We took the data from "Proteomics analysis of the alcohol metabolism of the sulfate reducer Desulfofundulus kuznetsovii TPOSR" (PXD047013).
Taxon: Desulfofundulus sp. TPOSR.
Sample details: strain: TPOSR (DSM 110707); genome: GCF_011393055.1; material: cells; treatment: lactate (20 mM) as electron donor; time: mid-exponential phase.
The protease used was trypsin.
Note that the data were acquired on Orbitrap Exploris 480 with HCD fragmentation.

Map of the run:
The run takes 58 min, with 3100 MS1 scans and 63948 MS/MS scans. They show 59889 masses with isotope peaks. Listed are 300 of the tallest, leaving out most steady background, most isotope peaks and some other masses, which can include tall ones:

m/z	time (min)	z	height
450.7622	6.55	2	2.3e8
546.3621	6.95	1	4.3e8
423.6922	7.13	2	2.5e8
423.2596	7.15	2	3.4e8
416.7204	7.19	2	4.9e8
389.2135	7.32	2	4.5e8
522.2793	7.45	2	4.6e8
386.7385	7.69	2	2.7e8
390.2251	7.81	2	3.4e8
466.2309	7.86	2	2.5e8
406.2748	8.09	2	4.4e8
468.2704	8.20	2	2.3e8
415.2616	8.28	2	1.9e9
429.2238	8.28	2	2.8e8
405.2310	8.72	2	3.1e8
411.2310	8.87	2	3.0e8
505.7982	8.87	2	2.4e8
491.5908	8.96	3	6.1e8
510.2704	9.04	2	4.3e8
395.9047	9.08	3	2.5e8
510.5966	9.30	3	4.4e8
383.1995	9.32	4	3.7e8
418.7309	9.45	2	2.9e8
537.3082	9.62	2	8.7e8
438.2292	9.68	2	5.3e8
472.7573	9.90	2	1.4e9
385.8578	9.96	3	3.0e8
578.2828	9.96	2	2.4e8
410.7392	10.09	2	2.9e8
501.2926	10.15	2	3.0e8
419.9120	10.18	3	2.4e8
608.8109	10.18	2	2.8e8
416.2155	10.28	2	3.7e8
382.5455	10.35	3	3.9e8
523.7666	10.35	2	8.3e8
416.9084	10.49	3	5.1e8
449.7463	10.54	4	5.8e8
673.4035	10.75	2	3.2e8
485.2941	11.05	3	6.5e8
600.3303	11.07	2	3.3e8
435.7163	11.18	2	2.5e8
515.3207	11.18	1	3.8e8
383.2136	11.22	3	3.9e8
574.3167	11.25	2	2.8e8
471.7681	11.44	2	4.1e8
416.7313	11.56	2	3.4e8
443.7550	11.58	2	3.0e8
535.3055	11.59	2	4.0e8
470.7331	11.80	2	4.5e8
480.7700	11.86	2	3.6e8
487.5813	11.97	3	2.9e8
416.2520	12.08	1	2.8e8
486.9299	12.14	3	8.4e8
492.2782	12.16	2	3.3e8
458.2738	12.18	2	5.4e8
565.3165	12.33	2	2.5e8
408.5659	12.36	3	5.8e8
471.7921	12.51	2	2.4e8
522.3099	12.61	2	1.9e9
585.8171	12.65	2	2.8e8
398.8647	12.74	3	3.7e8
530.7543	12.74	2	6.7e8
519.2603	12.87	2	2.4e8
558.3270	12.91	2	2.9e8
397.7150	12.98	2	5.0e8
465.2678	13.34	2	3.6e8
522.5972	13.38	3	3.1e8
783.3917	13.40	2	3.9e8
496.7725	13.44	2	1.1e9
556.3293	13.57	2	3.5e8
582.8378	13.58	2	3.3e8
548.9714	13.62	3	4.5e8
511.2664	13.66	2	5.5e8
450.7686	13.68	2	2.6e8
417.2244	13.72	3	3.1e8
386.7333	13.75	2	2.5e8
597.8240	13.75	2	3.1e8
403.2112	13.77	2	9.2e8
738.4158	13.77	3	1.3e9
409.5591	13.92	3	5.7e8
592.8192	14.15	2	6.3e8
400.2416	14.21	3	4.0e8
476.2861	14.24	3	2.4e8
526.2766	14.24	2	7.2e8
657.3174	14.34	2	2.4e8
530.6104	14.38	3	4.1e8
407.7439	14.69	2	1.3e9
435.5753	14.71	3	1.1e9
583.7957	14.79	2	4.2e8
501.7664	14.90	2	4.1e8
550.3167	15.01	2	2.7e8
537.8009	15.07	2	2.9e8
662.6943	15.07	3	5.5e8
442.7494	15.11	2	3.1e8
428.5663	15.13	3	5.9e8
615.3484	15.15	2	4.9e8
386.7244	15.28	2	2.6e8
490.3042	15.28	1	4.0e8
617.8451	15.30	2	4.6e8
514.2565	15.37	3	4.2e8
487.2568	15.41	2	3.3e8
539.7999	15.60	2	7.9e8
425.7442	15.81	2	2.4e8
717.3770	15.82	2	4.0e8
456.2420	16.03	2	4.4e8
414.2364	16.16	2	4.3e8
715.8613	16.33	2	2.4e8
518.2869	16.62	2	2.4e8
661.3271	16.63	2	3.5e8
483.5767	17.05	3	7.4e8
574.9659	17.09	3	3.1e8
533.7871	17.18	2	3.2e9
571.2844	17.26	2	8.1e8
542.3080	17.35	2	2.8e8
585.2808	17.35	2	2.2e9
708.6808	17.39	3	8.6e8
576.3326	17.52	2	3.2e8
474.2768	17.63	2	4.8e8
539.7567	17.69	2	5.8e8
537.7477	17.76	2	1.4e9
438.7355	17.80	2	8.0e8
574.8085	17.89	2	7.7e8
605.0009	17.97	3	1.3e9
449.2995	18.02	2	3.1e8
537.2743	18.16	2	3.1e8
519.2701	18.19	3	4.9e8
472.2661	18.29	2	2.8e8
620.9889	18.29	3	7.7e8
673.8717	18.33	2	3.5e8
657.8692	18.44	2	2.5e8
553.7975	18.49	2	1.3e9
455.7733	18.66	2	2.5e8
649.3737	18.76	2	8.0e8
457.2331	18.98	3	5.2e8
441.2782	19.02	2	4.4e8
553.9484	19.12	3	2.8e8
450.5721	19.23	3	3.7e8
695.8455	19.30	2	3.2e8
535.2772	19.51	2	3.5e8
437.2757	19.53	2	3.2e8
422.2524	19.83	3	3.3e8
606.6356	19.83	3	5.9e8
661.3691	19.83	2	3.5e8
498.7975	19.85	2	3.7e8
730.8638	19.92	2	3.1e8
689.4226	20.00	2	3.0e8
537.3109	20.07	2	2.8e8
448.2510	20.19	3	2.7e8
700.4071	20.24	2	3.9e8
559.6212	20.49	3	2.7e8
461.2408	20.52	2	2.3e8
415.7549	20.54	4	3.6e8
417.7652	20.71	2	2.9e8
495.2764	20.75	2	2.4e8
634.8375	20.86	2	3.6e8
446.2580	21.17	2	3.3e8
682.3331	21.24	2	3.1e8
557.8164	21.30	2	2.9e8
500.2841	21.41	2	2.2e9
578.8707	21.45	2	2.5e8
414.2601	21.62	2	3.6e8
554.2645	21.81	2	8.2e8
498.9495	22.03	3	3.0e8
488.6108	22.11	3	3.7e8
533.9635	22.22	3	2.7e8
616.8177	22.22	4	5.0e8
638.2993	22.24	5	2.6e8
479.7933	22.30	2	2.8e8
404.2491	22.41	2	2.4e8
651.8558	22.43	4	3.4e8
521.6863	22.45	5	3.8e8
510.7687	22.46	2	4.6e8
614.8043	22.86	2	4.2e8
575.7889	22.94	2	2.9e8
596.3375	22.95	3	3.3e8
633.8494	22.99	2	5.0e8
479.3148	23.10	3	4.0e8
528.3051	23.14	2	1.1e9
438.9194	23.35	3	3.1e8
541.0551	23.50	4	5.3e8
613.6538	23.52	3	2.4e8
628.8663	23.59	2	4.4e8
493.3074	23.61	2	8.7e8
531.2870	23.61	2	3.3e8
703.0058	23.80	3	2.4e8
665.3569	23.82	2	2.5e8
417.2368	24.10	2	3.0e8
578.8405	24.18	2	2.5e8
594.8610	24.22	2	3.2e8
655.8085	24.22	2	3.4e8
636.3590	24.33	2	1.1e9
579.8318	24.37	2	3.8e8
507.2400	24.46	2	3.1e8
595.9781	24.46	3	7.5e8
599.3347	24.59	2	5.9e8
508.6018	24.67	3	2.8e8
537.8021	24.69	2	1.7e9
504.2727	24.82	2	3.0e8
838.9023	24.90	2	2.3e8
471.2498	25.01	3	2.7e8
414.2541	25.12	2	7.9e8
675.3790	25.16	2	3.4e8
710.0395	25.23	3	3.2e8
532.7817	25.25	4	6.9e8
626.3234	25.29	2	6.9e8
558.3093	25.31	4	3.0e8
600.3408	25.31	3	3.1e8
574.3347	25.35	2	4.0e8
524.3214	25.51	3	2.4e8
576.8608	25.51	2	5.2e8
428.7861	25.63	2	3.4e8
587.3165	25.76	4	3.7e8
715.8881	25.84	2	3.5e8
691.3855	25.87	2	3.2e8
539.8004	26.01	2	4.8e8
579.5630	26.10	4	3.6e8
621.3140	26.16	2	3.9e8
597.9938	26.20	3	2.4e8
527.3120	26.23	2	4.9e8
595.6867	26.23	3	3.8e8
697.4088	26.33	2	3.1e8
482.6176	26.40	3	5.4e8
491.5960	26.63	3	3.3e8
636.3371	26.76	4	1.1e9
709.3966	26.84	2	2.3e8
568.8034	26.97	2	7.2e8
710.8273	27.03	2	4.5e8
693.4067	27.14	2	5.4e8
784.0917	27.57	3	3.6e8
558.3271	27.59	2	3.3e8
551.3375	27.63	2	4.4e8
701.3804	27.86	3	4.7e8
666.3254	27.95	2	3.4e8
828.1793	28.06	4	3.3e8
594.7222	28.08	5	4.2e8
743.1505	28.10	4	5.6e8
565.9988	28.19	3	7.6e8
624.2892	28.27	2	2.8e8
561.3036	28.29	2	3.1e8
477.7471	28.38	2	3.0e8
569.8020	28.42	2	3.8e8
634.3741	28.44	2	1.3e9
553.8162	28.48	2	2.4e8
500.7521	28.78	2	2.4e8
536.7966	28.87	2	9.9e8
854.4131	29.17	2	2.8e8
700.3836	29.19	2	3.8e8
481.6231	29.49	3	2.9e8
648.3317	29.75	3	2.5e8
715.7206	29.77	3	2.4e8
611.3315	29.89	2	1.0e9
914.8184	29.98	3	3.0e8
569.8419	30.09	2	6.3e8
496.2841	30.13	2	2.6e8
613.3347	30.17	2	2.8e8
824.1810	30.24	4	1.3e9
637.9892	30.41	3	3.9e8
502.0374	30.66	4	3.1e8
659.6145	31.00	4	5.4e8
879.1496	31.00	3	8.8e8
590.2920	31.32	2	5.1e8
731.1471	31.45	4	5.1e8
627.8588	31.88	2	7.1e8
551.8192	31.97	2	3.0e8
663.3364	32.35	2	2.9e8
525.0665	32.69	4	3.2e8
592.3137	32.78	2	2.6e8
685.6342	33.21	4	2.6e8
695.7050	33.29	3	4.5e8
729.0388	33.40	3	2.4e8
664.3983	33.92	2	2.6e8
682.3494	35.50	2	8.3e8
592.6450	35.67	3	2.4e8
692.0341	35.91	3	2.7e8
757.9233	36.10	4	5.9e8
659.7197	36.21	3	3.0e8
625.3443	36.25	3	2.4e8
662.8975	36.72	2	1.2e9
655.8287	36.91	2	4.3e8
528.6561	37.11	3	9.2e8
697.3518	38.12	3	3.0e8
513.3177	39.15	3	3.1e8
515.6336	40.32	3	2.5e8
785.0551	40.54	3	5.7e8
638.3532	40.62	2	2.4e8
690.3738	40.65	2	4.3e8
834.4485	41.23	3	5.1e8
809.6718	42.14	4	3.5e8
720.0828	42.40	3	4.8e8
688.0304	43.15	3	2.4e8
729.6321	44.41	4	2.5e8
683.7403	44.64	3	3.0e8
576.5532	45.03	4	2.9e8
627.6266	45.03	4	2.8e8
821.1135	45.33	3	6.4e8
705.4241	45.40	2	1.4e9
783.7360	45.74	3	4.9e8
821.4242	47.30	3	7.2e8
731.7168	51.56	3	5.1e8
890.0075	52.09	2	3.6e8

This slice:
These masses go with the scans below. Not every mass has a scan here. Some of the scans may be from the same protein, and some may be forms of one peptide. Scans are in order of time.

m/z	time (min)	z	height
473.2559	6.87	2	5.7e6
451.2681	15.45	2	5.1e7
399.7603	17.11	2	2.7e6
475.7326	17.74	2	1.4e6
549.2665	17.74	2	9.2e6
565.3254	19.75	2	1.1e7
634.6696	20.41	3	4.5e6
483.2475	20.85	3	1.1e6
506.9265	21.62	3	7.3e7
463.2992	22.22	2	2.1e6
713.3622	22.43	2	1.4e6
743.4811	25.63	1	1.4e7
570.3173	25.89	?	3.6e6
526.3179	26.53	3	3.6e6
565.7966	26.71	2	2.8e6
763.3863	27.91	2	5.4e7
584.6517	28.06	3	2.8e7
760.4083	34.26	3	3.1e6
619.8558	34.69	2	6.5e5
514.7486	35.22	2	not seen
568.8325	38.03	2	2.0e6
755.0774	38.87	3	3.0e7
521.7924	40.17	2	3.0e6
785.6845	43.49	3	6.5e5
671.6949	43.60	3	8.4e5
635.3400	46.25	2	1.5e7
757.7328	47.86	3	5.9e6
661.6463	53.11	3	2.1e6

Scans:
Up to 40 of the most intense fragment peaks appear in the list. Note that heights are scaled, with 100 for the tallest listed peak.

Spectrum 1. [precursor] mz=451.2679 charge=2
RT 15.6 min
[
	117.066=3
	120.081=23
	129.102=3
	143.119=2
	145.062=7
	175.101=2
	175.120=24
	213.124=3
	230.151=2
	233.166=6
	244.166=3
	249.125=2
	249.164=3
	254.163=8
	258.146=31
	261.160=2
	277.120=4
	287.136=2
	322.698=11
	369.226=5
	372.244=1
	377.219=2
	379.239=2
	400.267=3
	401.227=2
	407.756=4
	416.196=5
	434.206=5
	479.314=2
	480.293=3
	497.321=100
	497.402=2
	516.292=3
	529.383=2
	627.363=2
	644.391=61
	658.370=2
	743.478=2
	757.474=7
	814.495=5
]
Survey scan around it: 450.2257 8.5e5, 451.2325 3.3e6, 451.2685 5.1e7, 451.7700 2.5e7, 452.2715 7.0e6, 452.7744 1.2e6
Suggested sequence: SGLFPRPK
Estimated confidence: 0.99
Explained peaks: [(244.166, "y2 +PK"), (400.267, "y3 +R"), (497.321, "y4 +P"), (249.164, "y4^2"), (644.391, "y5 +F"), (322.698, "y5^2"), (757.474, "y6 +L"), (379.239, "y6^2"), (814.495, "y7 +G"), (407.756, "y7^2"), (145.062, "b2 +SG"), (258.146, "b3 +L"), (658.370, "b6 +FPR"), (129.102, "y1-18"), (480.293, "y4-17"), (627.363, "y5-17"), (117.066, "a2"), (230.151, "a3"), (233.166, "internal LF-28"), (254.163, "internal PR"), (261.160, "internal LF"), (120.081, "F immonium")]

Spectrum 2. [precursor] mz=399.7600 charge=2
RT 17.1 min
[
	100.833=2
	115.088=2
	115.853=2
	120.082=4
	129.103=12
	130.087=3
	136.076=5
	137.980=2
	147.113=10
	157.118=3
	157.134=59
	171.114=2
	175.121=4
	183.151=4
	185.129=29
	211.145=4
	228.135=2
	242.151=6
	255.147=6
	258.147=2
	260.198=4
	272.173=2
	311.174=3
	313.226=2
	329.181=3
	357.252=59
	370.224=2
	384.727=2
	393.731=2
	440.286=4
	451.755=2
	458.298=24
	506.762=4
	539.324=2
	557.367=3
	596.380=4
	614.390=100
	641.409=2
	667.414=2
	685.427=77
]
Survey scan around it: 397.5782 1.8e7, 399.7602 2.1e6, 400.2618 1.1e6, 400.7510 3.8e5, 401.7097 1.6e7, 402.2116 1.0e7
Suggested sequence: LAGVTPLK
Estimated confidence: 0.99
Explained peaks: [(147.113, "y1 +K"), (260.198, "y2 +L"), (357.252, "y3 +P"), (458.298, "y4 +T"), (557.367, "y5 +V"), (614.390, "y6 +G"), (685.427, "y7 +A"), (185.129, "b2 +LA"), (242.151, "b3 +G"), (539.324, "b6 +VTP"), (129.103, "y1-18"), (130.087, "y1-17"), (440.286, "y4-18"), (596.380, "y6-18"), (667.414, "y7-18"), (157.134, "a2"), (183.151, "internal PL-28"), (211.145, "internal PL"), (228.135, "internal AGV"), (258.147, "internal GVT"), (329.181, "internal AGVT")]

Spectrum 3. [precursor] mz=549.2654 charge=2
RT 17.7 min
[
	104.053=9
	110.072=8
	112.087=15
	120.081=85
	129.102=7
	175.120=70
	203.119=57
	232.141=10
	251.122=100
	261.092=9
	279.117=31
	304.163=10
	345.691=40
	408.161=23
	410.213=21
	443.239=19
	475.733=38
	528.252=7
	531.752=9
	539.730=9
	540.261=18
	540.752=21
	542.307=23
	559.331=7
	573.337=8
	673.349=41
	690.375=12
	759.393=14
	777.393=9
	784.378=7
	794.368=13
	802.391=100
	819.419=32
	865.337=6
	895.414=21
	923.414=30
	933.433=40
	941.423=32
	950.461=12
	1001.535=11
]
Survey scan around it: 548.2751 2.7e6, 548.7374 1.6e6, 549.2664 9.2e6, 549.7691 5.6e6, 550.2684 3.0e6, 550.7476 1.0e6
Suggested sequence: FMEMVRER
Estimated confidence: 0.99
Explained peaks: [(175.120, "y1 +R"), (304.163, "y2 +E"), (559.331, "y4 +VR"), (690.375, "y5 +M"), (345.691, "y5^2"), (819.419, "y6 +E"), (410.213, "y6^2"), (950.461, "y7 +M"), (475.733, "y7^2"), (279.117, "b2 +FM"), (408.161, "b3 +E"), (794.368, "b6 +MVR"), (923.414, "b7 +E"), (443.239, "y3-17"), (542.307, "y4-17"), (673.349, "y5-17"), (802.391, "y6-17"), (933.433, "y7-17"), (251.122, "a2"), (895.414, "a7"), (540.261, "precursor-18^2"), (540.752, "precursor-17^2"), (261.092, "internal ME"), (104.053, "M immonium"), (112.087, "R-17 immonium"), (120.081, "F immonium")]

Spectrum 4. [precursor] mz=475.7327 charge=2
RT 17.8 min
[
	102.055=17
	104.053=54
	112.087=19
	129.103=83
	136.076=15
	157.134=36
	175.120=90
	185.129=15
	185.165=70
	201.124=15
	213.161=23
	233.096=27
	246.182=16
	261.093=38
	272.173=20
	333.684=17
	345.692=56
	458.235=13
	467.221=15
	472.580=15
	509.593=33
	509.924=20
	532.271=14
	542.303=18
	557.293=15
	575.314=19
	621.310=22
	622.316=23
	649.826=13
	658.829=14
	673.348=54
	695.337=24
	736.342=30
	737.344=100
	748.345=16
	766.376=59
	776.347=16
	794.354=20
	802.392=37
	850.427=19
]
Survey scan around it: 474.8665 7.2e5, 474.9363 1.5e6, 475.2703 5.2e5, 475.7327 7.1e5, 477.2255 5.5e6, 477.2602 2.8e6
Suggested sequence: none found

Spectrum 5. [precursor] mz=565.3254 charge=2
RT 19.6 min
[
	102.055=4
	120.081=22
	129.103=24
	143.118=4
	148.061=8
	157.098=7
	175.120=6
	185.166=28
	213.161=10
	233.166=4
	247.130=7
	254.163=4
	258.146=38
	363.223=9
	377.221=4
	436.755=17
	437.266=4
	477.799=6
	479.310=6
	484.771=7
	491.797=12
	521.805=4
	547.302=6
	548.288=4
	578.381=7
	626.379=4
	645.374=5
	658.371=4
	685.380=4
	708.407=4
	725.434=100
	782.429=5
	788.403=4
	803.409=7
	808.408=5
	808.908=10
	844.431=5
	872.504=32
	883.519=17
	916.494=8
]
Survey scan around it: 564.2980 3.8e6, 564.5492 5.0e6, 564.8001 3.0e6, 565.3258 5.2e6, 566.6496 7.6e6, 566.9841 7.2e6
Against scan 1, the neutral mass is about 228.11 Da heavier. Shared peaks include scan 1's b3 and b6. Shifted by that mass, divided by the ion's charge: scan 1's y4 to 725.434 (y6 here), y4^2 to 363.223 (y6^2 here), y5 to 872.504 (y7 here), y5^2 to 436.755 (y7^2 here), y7^2 to 521.805 (y9^2 here).
Suggested sequence: SGLFPRPKVE
Estimated confidence: 0.99
Explained peaks: [(148.061, "y1 +E"), (247.130, "y2 +V"), (725.434, "y6"), (363.223, "y6^2"), (872.504, "y7 +F"), (436.755, "y7^2"), (521.805, "y9^2 +GL"), (258.146, "b3 +SGL"), (658.371, "b6 +FPR"), (883.519, "b8 +PK"), (491.797, "b9^2 +V"), (708.407, "y6-17"), (254.163, "internal PR"), (479.310, "internal PRPK"), (578.381, "internal PRPKV"), (102.055, "E immonium"), (120.081, "F immonium")]

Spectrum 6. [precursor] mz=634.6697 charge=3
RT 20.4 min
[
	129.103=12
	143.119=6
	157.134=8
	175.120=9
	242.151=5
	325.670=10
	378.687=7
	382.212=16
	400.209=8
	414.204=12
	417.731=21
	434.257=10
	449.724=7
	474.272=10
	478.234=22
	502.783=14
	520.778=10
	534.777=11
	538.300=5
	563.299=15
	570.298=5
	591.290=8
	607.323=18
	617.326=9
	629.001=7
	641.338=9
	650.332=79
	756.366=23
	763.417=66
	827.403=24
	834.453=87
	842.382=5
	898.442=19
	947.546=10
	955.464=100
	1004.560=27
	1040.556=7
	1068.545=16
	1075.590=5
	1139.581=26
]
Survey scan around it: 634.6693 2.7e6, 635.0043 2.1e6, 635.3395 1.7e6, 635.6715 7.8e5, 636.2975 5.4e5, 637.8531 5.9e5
Suggested sequence: INRAADDAAGLAISEKMR
Estimated confidence: 0.99
Explained peaks: [(175.120, "y1 +R"), (434.257, "y3 +KM"), (563.299, "y4 +E"), (650.332, "y5 +S"), (325.670, "y5^2"), (763.417, "y6 +I"), (382.212, "y6^2"), (834.453, "y7 +A"), (417.731, "y7^2"), (947.546, "y8 +L"), (474.272, "y8^2"), (1004.560, "y9 +G"), (502.783, "y9^2"), (1075.590, "y10 +A"), (538.300, "y10^2"), (641.338, "b6"), (756.366, "b7 +D"), (378.687, "b7^2"), (827.403, "b8 +A"), (414.204, "b8^2"), (898.442, "b9 +A"), (449.724, "b9^2"), (955.464, "b10 +G"), (478.234, "b10^2"), (1068.545, "b11 +L"), (534.777, "b11^2"), (1139.581, "b12 +A"), (570.298, "b12^2"), (1040.556, "a11"), (242.151, "internal AGL")]

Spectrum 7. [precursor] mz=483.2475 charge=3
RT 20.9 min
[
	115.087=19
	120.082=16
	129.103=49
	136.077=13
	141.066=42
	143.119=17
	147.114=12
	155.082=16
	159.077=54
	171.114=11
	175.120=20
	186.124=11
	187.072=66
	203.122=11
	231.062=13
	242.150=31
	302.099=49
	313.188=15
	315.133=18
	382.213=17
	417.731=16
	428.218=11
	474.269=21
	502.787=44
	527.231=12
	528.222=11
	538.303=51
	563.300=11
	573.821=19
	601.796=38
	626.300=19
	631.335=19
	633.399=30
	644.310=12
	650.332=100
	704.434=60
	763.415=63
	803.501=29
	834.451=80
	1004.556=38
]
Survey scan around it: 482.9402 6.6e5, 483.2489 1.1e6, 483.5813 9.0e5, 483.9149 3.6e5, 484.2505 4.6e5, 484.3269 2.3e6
Relative to scan 6, the neutral mass is about 454.27 Da lighter. The peaks in common include scan 6's y6, y6^2, y7, y7^2, y8^2, y9, y9^2 and y10^2. Shifted by that mass: scan 6's b6 to 187.072 (b2 here), b7 to 302.099 (b3 here).
Suggested sequence: ADDAAGLAISEKMR
Estimated confidence: 0.99
Explained peaks: [(175.120, "y1 +R"), (563.300, "y4 +EKM"), (650.332, "y5 +S"), (763.415, "y6 +I"), (382.213, "y6^2"), (834.451, "y7 +A"), (417.731, "y7^2"), (474.269, "y8^2 +L"), (1004.556, "y9 +G"), (502.787, "y9^2"), (538.303, "y10^2 +A"), (573.821, "y11^2 +A"), (631.335, "y12^2 +D"), (187.072, "b2 +AD"), (302.099, "b3 +D"), (159.077, "a2"), (143.119, "internal GL-28"), (171.114, "internal GL"), (231.062, "internal DD"), (242.150, "internal AGL"), (313.188, "internal AAGL"), (315.133, "internal DAAG")]

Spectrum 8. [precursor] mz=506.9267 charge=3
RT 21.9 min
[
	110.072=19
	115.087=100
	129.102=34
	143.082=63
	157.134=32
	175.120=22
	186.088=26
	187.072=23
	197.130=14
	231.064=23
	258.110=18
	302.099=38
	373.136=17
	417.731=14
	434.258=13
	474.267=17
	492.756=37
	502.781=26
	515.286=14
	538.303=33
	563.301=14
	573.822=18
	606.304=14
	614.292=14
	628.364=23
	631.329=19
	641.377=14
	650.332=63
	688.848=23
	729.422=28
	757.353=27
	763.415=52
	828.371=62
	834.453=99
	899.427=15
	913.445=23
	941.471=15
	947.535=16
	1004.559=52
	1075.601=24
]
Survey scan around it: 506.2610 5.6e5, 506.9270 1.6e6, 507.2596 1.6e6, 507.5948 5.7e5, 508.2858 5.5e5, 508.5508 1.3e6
Relative to scan 7, the neutral mass is about 71.04 Da heavier. The peaks in common include scan 7's y7, y7^2, y8^2, y9, y9^2, y10^2, y11^2 and y12^2. Shifted by that mass: that scan's b2 to 258.110 (b3 here), b3 to 373.136 (b4 here).
Suggested sequence: AADDAAGLAISEKMR
Estimated confidence: 0.99
Explained peaks: [(175.120, "y1 +R"), (434.258, "y3 +KM"), (563.301, "y4 +E"), (650.332, "y5 +S"), (763.415, "y6 +I"), (834.453, "y7 +A"), (417.731, "y7^2"), (947.535, "y8 +L"), (474.267, "y8^2"), (1004.559, "y9 +G"), (502.781, "y9^2"), (1075.601, "y10 +A"), (538.303, "y10^2"), (573.822, "y11^2 +A"), (631.329, "y12^2 +D"), (688.848, "y13^2 +D"), (143.082, "b2 +AA"), (258.110, "b3 +D"), (373.136, "b4 +D"), (115.087, "a2"), (187.072, "internal AD"), (231.064, "internal DD"), (302.099, "internal ADD")]

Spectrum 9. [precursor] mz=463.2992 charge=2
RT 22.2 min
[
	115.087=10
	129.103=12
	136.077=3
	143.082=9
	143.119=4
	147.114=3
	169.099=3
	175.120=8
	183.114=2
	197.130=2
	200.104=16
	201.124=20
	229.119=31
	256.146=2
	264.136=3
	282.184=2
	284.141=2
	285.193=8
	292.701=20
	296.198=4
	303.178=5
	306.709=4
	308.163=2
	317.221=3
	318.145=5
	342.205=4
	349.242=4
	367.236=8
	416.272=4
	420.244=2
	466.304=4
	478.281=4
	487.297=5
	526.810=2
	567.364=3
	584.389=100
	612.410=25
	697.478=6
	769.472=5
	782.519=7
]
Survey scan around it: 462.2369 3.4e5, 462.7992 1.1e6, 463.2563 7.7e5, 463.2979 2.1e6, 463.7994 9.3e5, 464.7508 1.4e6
Suggested sequence: AAGLPVVAVK as its M+1 isotope
Estimated confidence: 0.80
Explained peaks: [(147.114, "y1 +K"), (317.221, "y3 +AV"), (612.410, "y6 +PVV"), (306.709, "y6^2"), (782.519, "y8 +GL"), (143.082, "b2 +AA"), (200.104, "b3 +G"), (129.103, "y1-18"), (115.087, "a2"), (296.198, "internal PVV"), (367.236, "internal GLPV"), (466.304, "internal PVVAV")]

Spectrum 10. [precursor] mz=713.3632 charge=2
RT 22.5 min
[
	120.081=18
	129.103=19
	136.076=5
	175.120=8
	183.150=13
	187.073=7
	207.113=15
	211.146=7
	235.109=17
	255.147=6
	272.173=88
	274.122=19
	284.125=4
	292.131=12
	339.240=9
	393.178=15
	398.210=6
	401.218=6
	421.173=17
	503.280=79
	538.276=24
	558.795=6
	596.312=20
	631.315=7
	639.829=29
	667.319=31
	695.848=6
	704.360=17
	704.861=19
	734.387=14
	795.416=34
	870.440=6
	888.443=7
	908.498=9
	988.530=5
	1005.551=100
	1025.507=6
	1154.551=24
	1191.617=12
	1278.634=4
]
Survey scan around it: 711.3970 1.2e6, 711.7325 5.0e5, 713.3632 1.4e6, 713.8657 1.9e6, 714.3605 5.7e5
Suggested sequence: FSGEPIKEHEPR
Estimated confidence: 0.99
Explained peaks: [(175.120, "y1 +R"), (272.173, "y2 +P"), (401.218, "y3 +E"), (538.276, "y4 +H"), (667.319, "y5 +E"), (795.416, "y6 +K"), (398.210, "y6^2"), (908.498, "y7 +I"), (1005.551, "y8 +P"), (503.280, "y8^2"), (1191.617, "y10 +GE"), (596.312, "y10^2"), (639.829, "y11^2 +S"), (235.109, "b2 +FS"), (292.131, "b3 +G"), (421.173, "b4 +E"), (631.315, "b6 +PI"), (888.443, "b8 +KE"), (1025.507, "b9 +H"), (1154.551, "b10 +E"), (255.147, "y2-17"), (988.530, "y8-17"), (558.795, "y9-18^2"), (274.122, "b3-18"), (870.440, "b8-18"), (207.113, "a2"), (393.178, "a4"), (704.360, "precursor-18^2"), (183.150, "internal PI-28"), (187.073, "internal GE"), (211.146, "internal PI"), (284.125, "internal GEP"), (339.240, "internal PIK"), (734.387, "internal PIKEHE"), (120.081, "F immonium"), (704.861, "precursor-18^2+i")]

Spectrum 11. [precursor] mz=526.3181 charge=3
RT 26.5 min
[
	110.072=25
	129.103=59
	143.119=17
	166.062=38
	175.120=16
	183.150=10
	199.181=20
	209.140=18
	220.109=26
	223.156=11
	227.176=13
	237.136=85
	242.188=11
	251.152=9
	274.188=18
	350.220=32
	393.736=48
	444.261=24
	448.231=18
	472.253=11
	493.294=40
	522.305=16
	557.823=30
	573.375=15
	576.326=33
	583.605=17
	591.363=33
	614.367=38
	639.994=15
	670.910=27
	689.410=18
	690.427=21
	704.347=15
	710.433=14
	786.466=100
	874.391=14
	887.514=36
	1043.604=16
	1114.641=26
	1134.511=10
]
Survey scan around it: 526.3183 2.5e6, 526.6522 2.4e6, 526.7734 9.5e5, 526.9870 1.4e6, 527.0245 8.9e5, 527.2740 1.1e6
Suggested sequence: VHILAGVTPLKSWR
Estimated confidence: 0.99
Explained peaks: [(175.120, "y1 +R"), (448.231, "y3 +SW"), (576.326, "y4 +K"), (689.410, "y5 +L"), (786.466, "y6 +P"), (393.736, "y6^2"), (887.514, "y7 +T"), (444.261, "y7^2"), (1043.604, "y9 +GV"), (522.305, "y9^2"), (1114.641, "y10 +A"), (557.823, "y10^2"), (614.367, "y11^2 +L"), (670.910, "y12^2 +I"), (493.294, "y13^3 +H"), (237.136, "b2 +VH"), (350.220, "b3 +I"), (591.363, "b6 +LAG"), (690.427, "b7 +V"), (209.140, "a2"), (199.181, "internal IL-28"), (223.156, "internal HI-28"), (227.176, "internal IL"), (242.188, "internal LK"), (251.152, "internal HI"), (110.072, "H immonium")]

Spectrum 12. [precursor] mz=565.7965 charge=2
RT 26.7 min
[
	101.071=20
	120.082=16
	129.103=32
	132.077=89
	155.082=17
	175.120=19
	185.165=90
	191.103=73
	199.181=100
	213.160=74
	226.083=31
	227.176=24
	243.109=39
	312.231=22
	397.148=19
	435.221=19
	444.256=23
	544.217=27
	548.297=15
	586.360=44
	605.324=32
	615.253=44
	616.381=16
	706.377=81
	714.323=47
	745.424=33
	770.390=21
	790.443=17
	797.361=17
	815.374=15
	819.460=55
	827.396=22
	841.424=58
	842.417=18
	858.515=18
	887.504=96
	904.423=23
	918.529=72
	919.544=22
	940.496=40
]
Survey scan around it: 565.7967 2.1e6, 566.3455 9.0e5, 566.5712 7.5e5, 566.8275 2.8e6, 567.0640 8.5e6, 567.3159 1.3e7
Suggested sequence: LLDSGHFAVTA
Estimated confidence: 0.65
Explained peaks: [(191.103, "y2 +TA"), (904.423, "y9"), (227.176, "b2 +LL"), (770.390, "b7"), (841.424, "b8 +A"), (940.496, "b9 +V"), (199.181, "a2"), (397.148, "internal DSGH"), (120.082, "F immonium")]

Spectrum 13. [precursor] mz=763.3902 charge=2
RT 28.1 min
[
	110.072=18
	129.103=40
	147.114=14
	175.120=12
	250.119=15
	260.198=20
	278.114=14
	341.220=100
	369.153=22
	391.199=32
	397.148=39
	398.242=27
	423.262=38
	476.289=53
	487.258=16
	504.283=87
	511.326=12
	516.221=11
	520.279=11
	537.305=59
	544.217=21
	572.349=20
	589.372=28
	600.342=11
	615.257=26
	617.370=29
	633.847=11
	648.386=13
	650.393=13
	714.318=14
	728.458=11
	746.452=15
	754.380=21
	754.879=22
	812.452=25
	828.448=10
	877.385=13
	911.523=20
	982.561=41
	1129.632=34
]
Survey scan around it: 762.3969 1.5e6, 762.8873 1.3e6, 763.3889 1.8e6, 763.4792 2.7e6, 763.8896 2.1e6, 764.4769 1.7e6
Suggested sequence: DSGHFAVTAEIGPPK
Estimated confidence: 0.99
Explained peaks: [(147.114, "y1 +K"), (341.220, "y3 +PP"), (398.242, "y4 +G"), (511.326, "y5 +I"), (812.452, "y8 +TAE"), (911.523, "y9 +V"), (982.561, "y10 +A"), (1129.632, "y11 +F"), (633.847, "y12^2 +H"), (397.148, "b4"), (544.217, "b5 +F"), (615.257, "b6 +A"), (714.318, "b7 +V"), (129.103, "y1-18"), (369.153, "a4"), (516.221, "a5"), (754.380, "precursor-18^2"), (754.879, "precursor-17^2"), (110.072, "H immonium")]

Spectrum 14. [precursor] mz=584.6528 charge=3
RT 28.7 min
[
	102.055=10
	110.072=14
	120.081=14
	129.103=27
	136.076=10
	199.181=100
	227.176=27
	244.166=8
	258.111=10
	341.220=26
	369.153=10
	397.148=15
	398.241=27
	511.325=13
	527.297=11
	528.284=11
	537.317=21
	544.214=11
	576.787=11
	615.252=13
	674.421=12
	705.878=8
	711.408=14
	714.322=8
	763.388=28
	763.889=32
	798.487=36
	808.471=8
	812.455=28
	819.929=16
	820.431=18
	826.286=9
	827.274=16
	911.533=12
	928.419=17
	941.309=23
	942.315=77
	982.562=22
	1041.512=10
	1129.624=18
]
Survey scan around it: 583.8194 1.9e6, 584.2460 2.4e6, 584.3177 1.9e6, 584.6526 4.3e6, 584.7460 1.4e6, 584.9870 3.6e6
Compared with scan 13, the neutral mass is about 226.17 Da heavier. Recurring here: that scan's y3, y4, y5, y8, y10 and y11.
Suggested sequence: LLDSGHFAVTAEIGPPK
Estimated confidence: 0.99
Explained peaks: [(244.166, "y2 +PK"), (341.220, "y3 +P"), (398.241, "y4 +G"), (511.325, "y5 +I"), (711.408, "y7 +AE"), (812.455, "y8 +T"), (982.562, "y10 +AV"), (1129.624, "y11 +F"), (705.878, "y14^2 +SGH"), (763.388, "y15^2 +D"), (819.929, "y16^2 +L"), (227.176, "b2 +LL"), (129.103, "y1-18"), (199.181, "a2"), (397.148, "internal DSGH"), (102.055, "E immonium"), (110.072, "H immonium"), (120.081, "F immonium"), (763.889, "y15^2+i"), (820.431, "y16^2+i")]

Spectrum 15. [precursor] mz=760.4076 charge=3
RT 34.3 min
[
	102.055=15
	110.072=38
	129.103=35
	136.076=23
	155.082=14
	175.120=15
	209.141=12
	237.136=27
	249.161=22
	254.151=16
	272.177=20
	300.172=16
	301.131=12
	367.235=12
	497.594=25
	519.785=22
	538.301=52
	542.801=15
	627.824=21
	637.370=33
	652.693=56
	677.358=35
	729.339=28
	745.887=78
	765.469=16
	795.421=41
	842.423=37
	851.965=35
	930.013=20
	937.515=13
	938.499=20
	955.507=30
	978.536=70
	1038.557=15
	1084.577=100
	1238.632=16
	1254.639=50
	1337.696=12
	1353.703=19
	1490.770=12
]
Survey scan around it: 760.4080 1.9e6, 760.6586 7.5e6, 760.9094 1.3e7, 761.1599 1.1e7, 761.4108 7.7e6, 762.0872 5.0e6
Suggested sequence: YLQTSVSGM[+15.9949]IVPDDIVERLK
Estimated confidence: 0.60
Explained peaks: [(542.801, "y9^2"), (129.103, "y1-18"), (249.161, "a2"), (102.055, "E immonium"), (136.076, "Y immonium")]

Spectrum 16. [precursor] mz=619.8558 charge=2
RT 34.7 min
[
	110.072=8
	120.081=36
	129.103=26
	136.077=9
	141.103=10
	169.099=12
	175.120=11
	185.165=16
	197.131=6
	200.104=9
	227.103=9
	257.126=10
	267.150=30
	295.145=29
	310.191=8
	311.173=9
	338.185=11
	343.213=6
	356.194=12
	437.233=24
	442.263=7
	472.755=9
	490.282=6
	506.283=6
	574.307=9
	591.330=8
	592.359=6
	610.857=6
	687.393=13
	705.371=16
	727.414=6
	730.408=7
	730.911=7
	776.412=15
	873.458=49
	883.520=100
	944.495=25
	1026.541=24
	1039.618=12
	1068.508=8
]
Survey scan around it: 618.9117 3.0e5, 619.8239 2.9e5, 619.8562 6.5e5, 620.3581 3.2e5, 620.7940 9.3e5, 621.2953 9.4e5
Suggested sequence: QAGVPVLGWVGR
Estimated confidence: 0.99
Explained peaks: [(175.120, "y1 +R"), (574.307, "y5"), (687.393, "y6 +L"), (883.520, "y8 +PV"), (442.263, "y8^2"), (1039.618, "y10 +GV"), (200.104, "b2 +QA"), (257.126, "b3 +G"), (356.194, "b4 +V"), (338.185, "b4-18"), (610.857, "precursor-18^2")]

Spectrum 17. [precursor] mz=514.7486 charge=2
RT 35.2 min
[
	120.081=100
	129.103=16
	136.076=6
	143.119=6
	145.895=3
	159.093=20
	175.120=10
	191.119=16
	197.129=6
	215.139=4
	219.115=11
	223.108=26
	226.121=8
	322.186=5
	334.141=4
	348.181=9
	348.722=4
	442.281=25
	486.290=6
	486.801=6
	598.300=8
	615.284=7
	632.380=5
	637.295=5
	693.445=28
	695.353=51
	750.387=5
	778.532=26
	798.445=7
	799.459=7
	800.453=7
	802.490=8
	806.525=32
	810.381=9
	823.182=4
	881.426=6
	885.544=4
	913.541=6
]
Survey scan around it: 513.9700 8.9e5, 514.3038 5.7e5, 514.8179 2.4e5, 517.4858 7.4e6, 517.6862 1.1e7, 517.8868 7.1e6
Suggested sequence: FADPFEFR
Estimated confidence: 0.99
Explained peaks: [(175.120, "y1 +R"), (322.186, "y2 +F"), (598.300, "y4 +FE"), (695.353, "y5 +P"), (348.181, "y5^2"), (810.381, "y6 +D"), (881.426, "y7 +A"), (219.115, "b2 +FA"), (334.141, "b3 +D"), (191.119, "a2"), (120.081, "F immonium")]

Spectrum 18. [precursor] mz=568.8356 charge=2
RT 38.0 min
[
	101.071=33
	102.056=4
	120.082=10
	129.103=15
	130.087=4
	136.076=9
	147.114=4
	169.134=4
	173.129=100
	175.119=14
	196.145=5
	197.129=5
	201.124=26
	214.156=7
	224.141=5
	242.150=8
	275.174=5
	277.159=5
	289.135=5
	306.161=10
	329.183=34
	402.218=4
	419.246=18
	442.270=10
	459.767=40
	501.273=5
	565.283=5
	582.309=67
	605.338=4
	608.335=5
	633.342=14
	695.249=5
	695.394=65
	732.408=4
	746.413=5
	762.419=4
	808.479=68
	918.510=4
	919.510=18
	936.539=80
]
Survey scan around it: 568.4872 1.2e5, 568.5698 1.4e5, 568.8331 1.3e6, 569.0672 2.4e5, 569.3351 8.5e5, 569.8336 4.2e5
Suggested sequence: SIQLIYLMR
Estimated confidence: 0.90
Explained peaks: [(175.119, "y1 +R"), (306.161, "y2 +M"), (419.246, "y3 +L"), (582.309, "y4 +Y"), (695.394, "y5 +I"), (808.479, "y6 +L"), (936.539, "y7 +Q"), (201.124, "b2 +SI"), (329.183, "b3 +Q"), (442.270, "b4 +L"), (289.135, "y2-17"), (402.218, "y3-17"), (565.283, "y4-17"), (919.510, "y7-17"), (173.129, "a2"), (214.156, "internal IQ-28"), (242.150, "internal IQ"), (101.071, "Q immonium"), (136.076, "Y immonium")]

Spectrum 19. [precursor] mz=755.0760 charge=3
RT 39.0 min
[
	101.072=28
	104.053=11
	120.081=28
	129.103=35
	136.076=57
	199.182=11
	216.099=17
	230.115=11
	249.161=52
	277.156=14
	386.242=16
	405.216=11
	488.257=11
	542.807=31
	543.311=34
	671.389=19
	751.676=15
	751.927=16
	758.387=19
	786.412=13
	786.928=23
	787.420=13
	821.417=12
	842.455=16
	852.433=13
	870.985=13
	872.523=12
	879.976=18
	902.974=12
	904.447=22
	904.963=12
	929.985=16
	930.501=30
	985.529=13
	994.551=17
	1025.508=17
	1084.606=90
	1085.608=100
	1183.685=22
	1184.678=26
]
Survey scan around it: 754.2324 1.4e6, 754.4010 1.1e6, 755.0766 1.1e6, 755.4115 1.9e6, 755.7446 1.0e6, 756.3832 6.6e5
Suggested sequence: YLQTSVSGMIVPDDIVERLK
Estimated confidence: 0.90
Explained peaks: [(872.523, "y7"), (1084.606, "y9 +PD"), (542.807, "y9^2"), (1183.685, "y10 +V"), (277.156, "b2 +YL"), (405.216, "b3 +Q"), (129.103, "y1-18"), (985.529, "y18-17^2"), (488.257, "b4-18"), (249.161, "a2"), (101.072, "Q immonium"), (104.053, "M immonium"), (136.076, "Y immonium"), (543.311, "y9^2+i"), (1085.608, "y9+i"), (1184.678, "y10+i")]

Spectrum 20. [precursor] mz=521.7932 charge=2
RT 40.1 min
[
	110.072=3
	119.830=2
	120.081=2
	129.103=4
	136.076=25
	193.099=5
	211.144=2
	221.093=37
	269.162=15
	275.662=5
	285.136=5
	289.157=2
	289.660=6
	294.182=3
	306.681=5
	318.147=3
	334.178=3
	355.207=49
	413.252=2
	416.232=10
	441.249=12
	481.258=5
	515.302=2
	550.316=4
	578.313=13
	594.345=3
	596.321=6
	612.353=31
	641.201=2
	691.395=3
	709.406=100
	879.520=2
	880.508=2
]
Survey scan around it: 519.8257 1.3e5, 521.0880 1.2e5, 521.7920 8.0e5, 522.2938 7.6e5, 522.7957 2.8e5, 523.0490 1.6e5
Suggested sequence: no reliable match

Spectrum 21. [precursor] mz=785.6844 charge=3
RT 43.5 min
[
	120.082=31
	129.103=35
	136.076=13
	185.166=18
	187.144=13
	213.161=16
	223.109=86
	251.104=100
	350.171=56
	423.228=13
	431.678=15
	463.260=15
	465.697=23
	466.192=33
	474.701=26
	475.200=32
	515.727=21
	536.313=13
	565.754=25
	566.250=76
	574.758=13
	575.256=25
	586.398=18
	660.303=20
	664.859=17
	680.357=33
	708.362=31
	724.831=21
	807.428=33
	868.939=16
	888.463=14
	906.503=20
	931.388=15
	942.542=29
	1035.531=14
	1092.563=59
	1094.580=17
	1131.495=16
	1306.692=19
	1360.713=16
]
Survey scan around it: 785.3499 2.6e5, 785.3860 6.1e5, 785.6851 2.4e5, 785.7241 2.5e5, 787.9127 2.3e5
Suggested sequence: no peptide assigned

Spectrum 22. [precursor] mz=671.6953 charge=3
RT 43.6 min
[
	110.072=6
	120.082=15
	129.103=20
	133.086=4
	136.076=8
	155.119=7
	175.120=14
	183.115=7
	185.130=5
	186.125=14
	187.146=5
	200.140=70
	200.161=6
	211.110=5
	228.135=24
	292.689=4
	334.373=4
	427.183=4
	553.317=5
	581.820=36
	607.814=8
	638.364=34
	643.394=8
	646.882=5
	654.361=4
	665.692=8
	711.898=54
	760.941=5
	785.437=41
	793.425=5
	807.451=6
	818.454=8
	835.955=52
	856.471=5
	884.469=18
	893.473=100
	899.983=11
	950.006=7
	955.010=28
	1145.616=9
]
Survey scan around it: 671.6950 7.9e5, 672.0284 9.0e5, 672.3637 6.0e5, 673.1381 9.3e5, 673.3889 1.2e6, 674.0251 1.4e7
Suggested sequence: NLDTFFLGAAGVREVFTR
Estimated confidence: 0.99
Explained peaks: [(175.120, "y1 +R"), (807.451, "y6"), (553.317, "y10^2"), (581.820, "y11^2 +G"), (638.364, "y12^2 +L"), (711.898, "y13^2 +F"), (785.437, "y14^2 +F"), (835.955, "y15^2 +T"), (893.473, "y16^2 +D"), (950.006, "y17^2 +L"), (228.135, "b2 +NL"), (1145.616, "y11-17"), (884.469, "y16-18^2"), (211.110, "b2-17"), (427.183, "b4-17"), (200.140, "a2"), (665.692, "precursor-18^3"), (120.082, "F immonium")]

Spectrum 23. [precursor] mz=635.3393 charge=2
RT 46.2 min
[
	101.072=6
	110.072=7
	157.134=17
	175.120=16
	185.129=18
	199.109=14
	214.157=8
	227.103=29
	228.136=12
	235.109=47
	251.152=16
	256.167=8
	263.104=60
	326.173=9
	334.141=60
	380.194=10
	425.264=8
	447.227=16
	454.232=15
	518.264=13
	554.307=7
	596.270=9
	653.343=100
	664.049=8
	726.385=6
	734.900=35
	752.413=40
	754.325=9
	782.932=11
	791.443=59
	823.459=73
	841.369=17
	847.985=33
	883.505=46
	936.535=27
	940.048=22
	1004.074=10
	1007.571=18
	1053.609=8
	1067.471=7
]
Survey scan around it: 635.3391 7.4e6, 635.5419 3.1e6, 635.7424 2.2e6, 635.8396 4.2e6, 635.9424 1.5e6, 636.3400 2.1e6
Suggested sequence: DFALAVPFSFR
Estimated confidence: 0.99
Explained peaks: [(175.120, "y1 +R"), (653.343, "y5"), (752.413, "y6 +V"), (936.535, "y8 +LA"), (1007.571, "y9 +A"), (263.104, "b2 +DF"), (334.141, "b3 +A"), (447.227, "b4 +L"), (518.264, "b5 +A"), (235.109, "a2"), (157.134, "internal AL-28"), (185.129, "internal AL"), (256.167, "internal ALA")]

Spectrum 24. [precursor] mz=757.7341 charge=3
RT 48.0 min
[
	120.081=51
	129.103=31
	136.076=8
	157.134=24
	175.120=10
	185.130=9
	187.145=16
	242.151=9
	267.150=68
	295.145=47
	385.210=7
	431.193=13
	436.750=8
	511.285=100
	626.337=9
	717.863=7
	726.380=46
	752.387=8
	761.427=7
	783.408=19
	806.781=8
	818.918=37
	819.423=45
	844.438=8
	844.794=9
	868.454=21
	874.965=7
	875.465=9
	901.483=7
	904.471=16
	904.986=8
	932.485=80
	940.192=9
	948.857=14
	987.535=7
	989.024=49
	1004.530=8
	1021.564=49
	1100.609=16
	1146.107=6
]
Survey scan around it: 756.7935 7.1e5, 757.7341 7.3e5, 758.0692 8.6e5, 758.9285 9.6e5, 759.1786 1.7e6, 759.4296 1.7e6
Suggested sequence: FFIGAVANPFADPFEFRVAR
Estimated confidence: 0.90
Explained peaks: [(175.120, "y1 +R"), (1021.564, "y8"), (511.285, "y8^2"), (726.380, "y12^2"), (783.408, "y13^2 +N"), (818.918, "y14^2 +A"), (868.454, "y15^2 +V"), (932.485, "y17^2 +GA"), (989.024, "y18^2 +I"), (295.145, "b2 +FF"), (1004.530, "y8-17"), (717.863, "y12-17^2"), (267.150, "a2"), (242.151, "internal IGA"), (431.193, "internal PFAD"), (120.081, "F immonium"), (819.423, "y14^2+i")]

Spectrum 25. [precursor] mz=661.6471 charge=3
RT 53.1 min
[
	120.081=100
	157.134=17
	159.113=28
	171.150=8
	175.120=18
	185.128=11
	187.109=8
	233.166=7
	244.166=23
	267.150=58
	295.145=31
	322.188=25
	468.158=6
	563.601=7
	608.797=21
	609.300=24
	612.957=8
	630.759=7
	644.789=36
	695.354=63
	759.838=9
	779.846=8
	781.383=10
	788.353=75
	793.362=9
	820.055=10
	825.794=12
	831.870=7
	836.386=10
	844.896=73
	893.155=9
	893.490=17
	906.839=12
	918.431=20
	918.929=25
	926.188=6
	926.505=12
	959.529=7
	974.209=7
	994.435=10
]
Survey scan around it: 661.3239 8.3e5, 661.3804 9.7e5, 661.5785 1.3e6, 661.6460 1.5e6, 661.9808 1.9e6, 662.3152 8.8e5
Suggested sequence: FFIGAVANPFADPFEFR with a potassium ion in place of a proton (+37.956 Da) (unlocalised)
Estimated confidence: 0.40
Explained peaks: [(175.120, "y1 +R"), (322.188, "y2 +F"), (695.354, "y5 +PFE"), (759.838, "y13^2"), (788.353, "y14^2 +G"), (844.896, "y15^2 +I"), (563.601, "y15^3"), (918.431, "y16^2 +F"), (295.145, "b2 +FF"), (630.759, "y10-17^2"), (779.846, "y14-17^2"), (836.386, "y15-17^2"), (267.150, "a2"), (120.081, "F immonium"), (918.929, "y16^2+i")]

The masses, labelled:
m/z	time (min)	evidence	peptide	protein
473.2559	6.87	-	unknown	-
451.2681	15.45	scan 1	SGLFPRPK	Methylenetetrahydrofolate reductase (A0A1M6DLP4)
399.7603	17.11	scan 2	LAGVTPLK	Methylenetetrahydrofolate reductase (A0A1M6DLP4)
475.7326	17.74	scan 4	unknown	-
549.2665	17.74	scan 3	FMEMVRER	Methylenetetrahydrofolate reductase (A0A1M6DLP4)
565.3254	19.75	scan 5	SGLFPRPKVE	Methylenetetrahydrofolate reductase (A0A1M6DLP4)
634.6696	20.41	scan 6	INRAADDAAGLAISEKMR	Flagellin (A0A6N7INB4)
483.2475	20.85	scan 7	ADDAAGLAISEKMR	Flagellin (A0A6N7INB4)
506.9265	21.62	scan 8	AADDAAGLAISEKMR	Flagellin (A0A6N7INB4)
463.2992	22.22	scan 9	AAGLPVVAVK as its M+1 isotope (uncertain)	Glycosyltransferase involved in cell wall bisynthesis (A0A1M6DFF7), if the peptide is right
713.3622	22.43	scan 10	FSGEPIKEHEPR	Methylenetetrahydrofolate reductase (A0A1M6DLP4)
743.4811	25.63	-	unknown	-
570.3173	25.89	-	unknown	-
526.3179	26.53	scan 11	VHILAGVTPLKSWR	Methylenetetrahydrofolate reductase (A0A1M6DLP4)
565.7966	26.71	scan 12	LLDSGHFAVTA (uncertain)	Methylenetetrahydrofolate reductase (A0A1M6DLP4), if the peptide is right
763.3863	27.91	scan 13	DSGHFAVTAEIGPPK	Methylenetetrahydrofolate reductase (A0A1M6DLP4)
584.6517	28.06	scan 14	LLDSGHFAVTAEIGPPK	Methylenetetrahydrofolate reductase (A0A1M6DLP4)
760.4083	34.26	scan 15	YLQTSVSGM[+15.9949]IVPDDIVERLK (uncertain)	Methylenetetrahydrofolate reductase (A0A1M6DLP4), if the peptide is right
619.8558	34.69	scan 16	QAGVPVLGWVGR	cbiA
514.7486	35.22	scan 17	FADPFEFR	Methylenetetrahydrofolate reductase (A0A1M6DLP4)
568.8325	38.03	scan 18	SIQLIYLMR	Methylenetetrahydrofolate reductase (A0A1M6DLP4)
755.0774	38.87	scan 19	YLQTSVSGMIVPDDIVERLK	Methylenetetrahydrofolate reductase (A0A1M6DLP4)
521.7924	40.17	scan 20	unknown	-
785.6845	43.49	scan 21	unknown	-
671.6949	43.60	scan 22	NLDTFFLGAAGVREVFTR	cbiA
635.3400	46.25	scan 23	DFALAVPFSFR	Glycosyltransferase involved in cell wall bisynthesis (A0A1M6DFF7)
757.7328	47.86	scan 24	FFIGAVANPFADPFEFRVAR	Methylenetetrahydrofolate reductase (A0A1M6DLP4)
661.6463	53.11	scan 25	FFIGAVANPFADPFEFR plus a potassium ion in place of a proton (+37.956 Da), site not determined (only a guess)	Methylenetetrahydrofolate reductase (A0A1M6DLP4), if the peptide is right

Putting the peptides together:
- Scans 1, 2, 3, 5, 10, 11, 13, 14, 17, 18, 19 and 24: 12 peptides of Methylenetetrahydrofolate reductase (SAMN02745219_00964, A0A1M6DLP4, Desulfofundulus thermosubterraneus). These scans cover residues 10-26, 128-136, 145-176, 202-209, 215-228, 232-251 and 298-307 of its 307 residues. Scans 12, 15 and 25 may belong here too.
- Scans 6, 7 and 8: 3 peptides of Flagellin (GFC01_04115, A0A6N7INB4, Desulfofundulus thermobenzoicus). These scans cover residues 36-53 of its 406 residues.
- Scans 16 and 22: 2 peptides of Cobyrinate a,c-diamide synthase (cbiA, A0A1M6B9Z2, Desulfofundulus thermosubterraneus). These scans cover residues 60-77 and 169-180 of its 465 residues.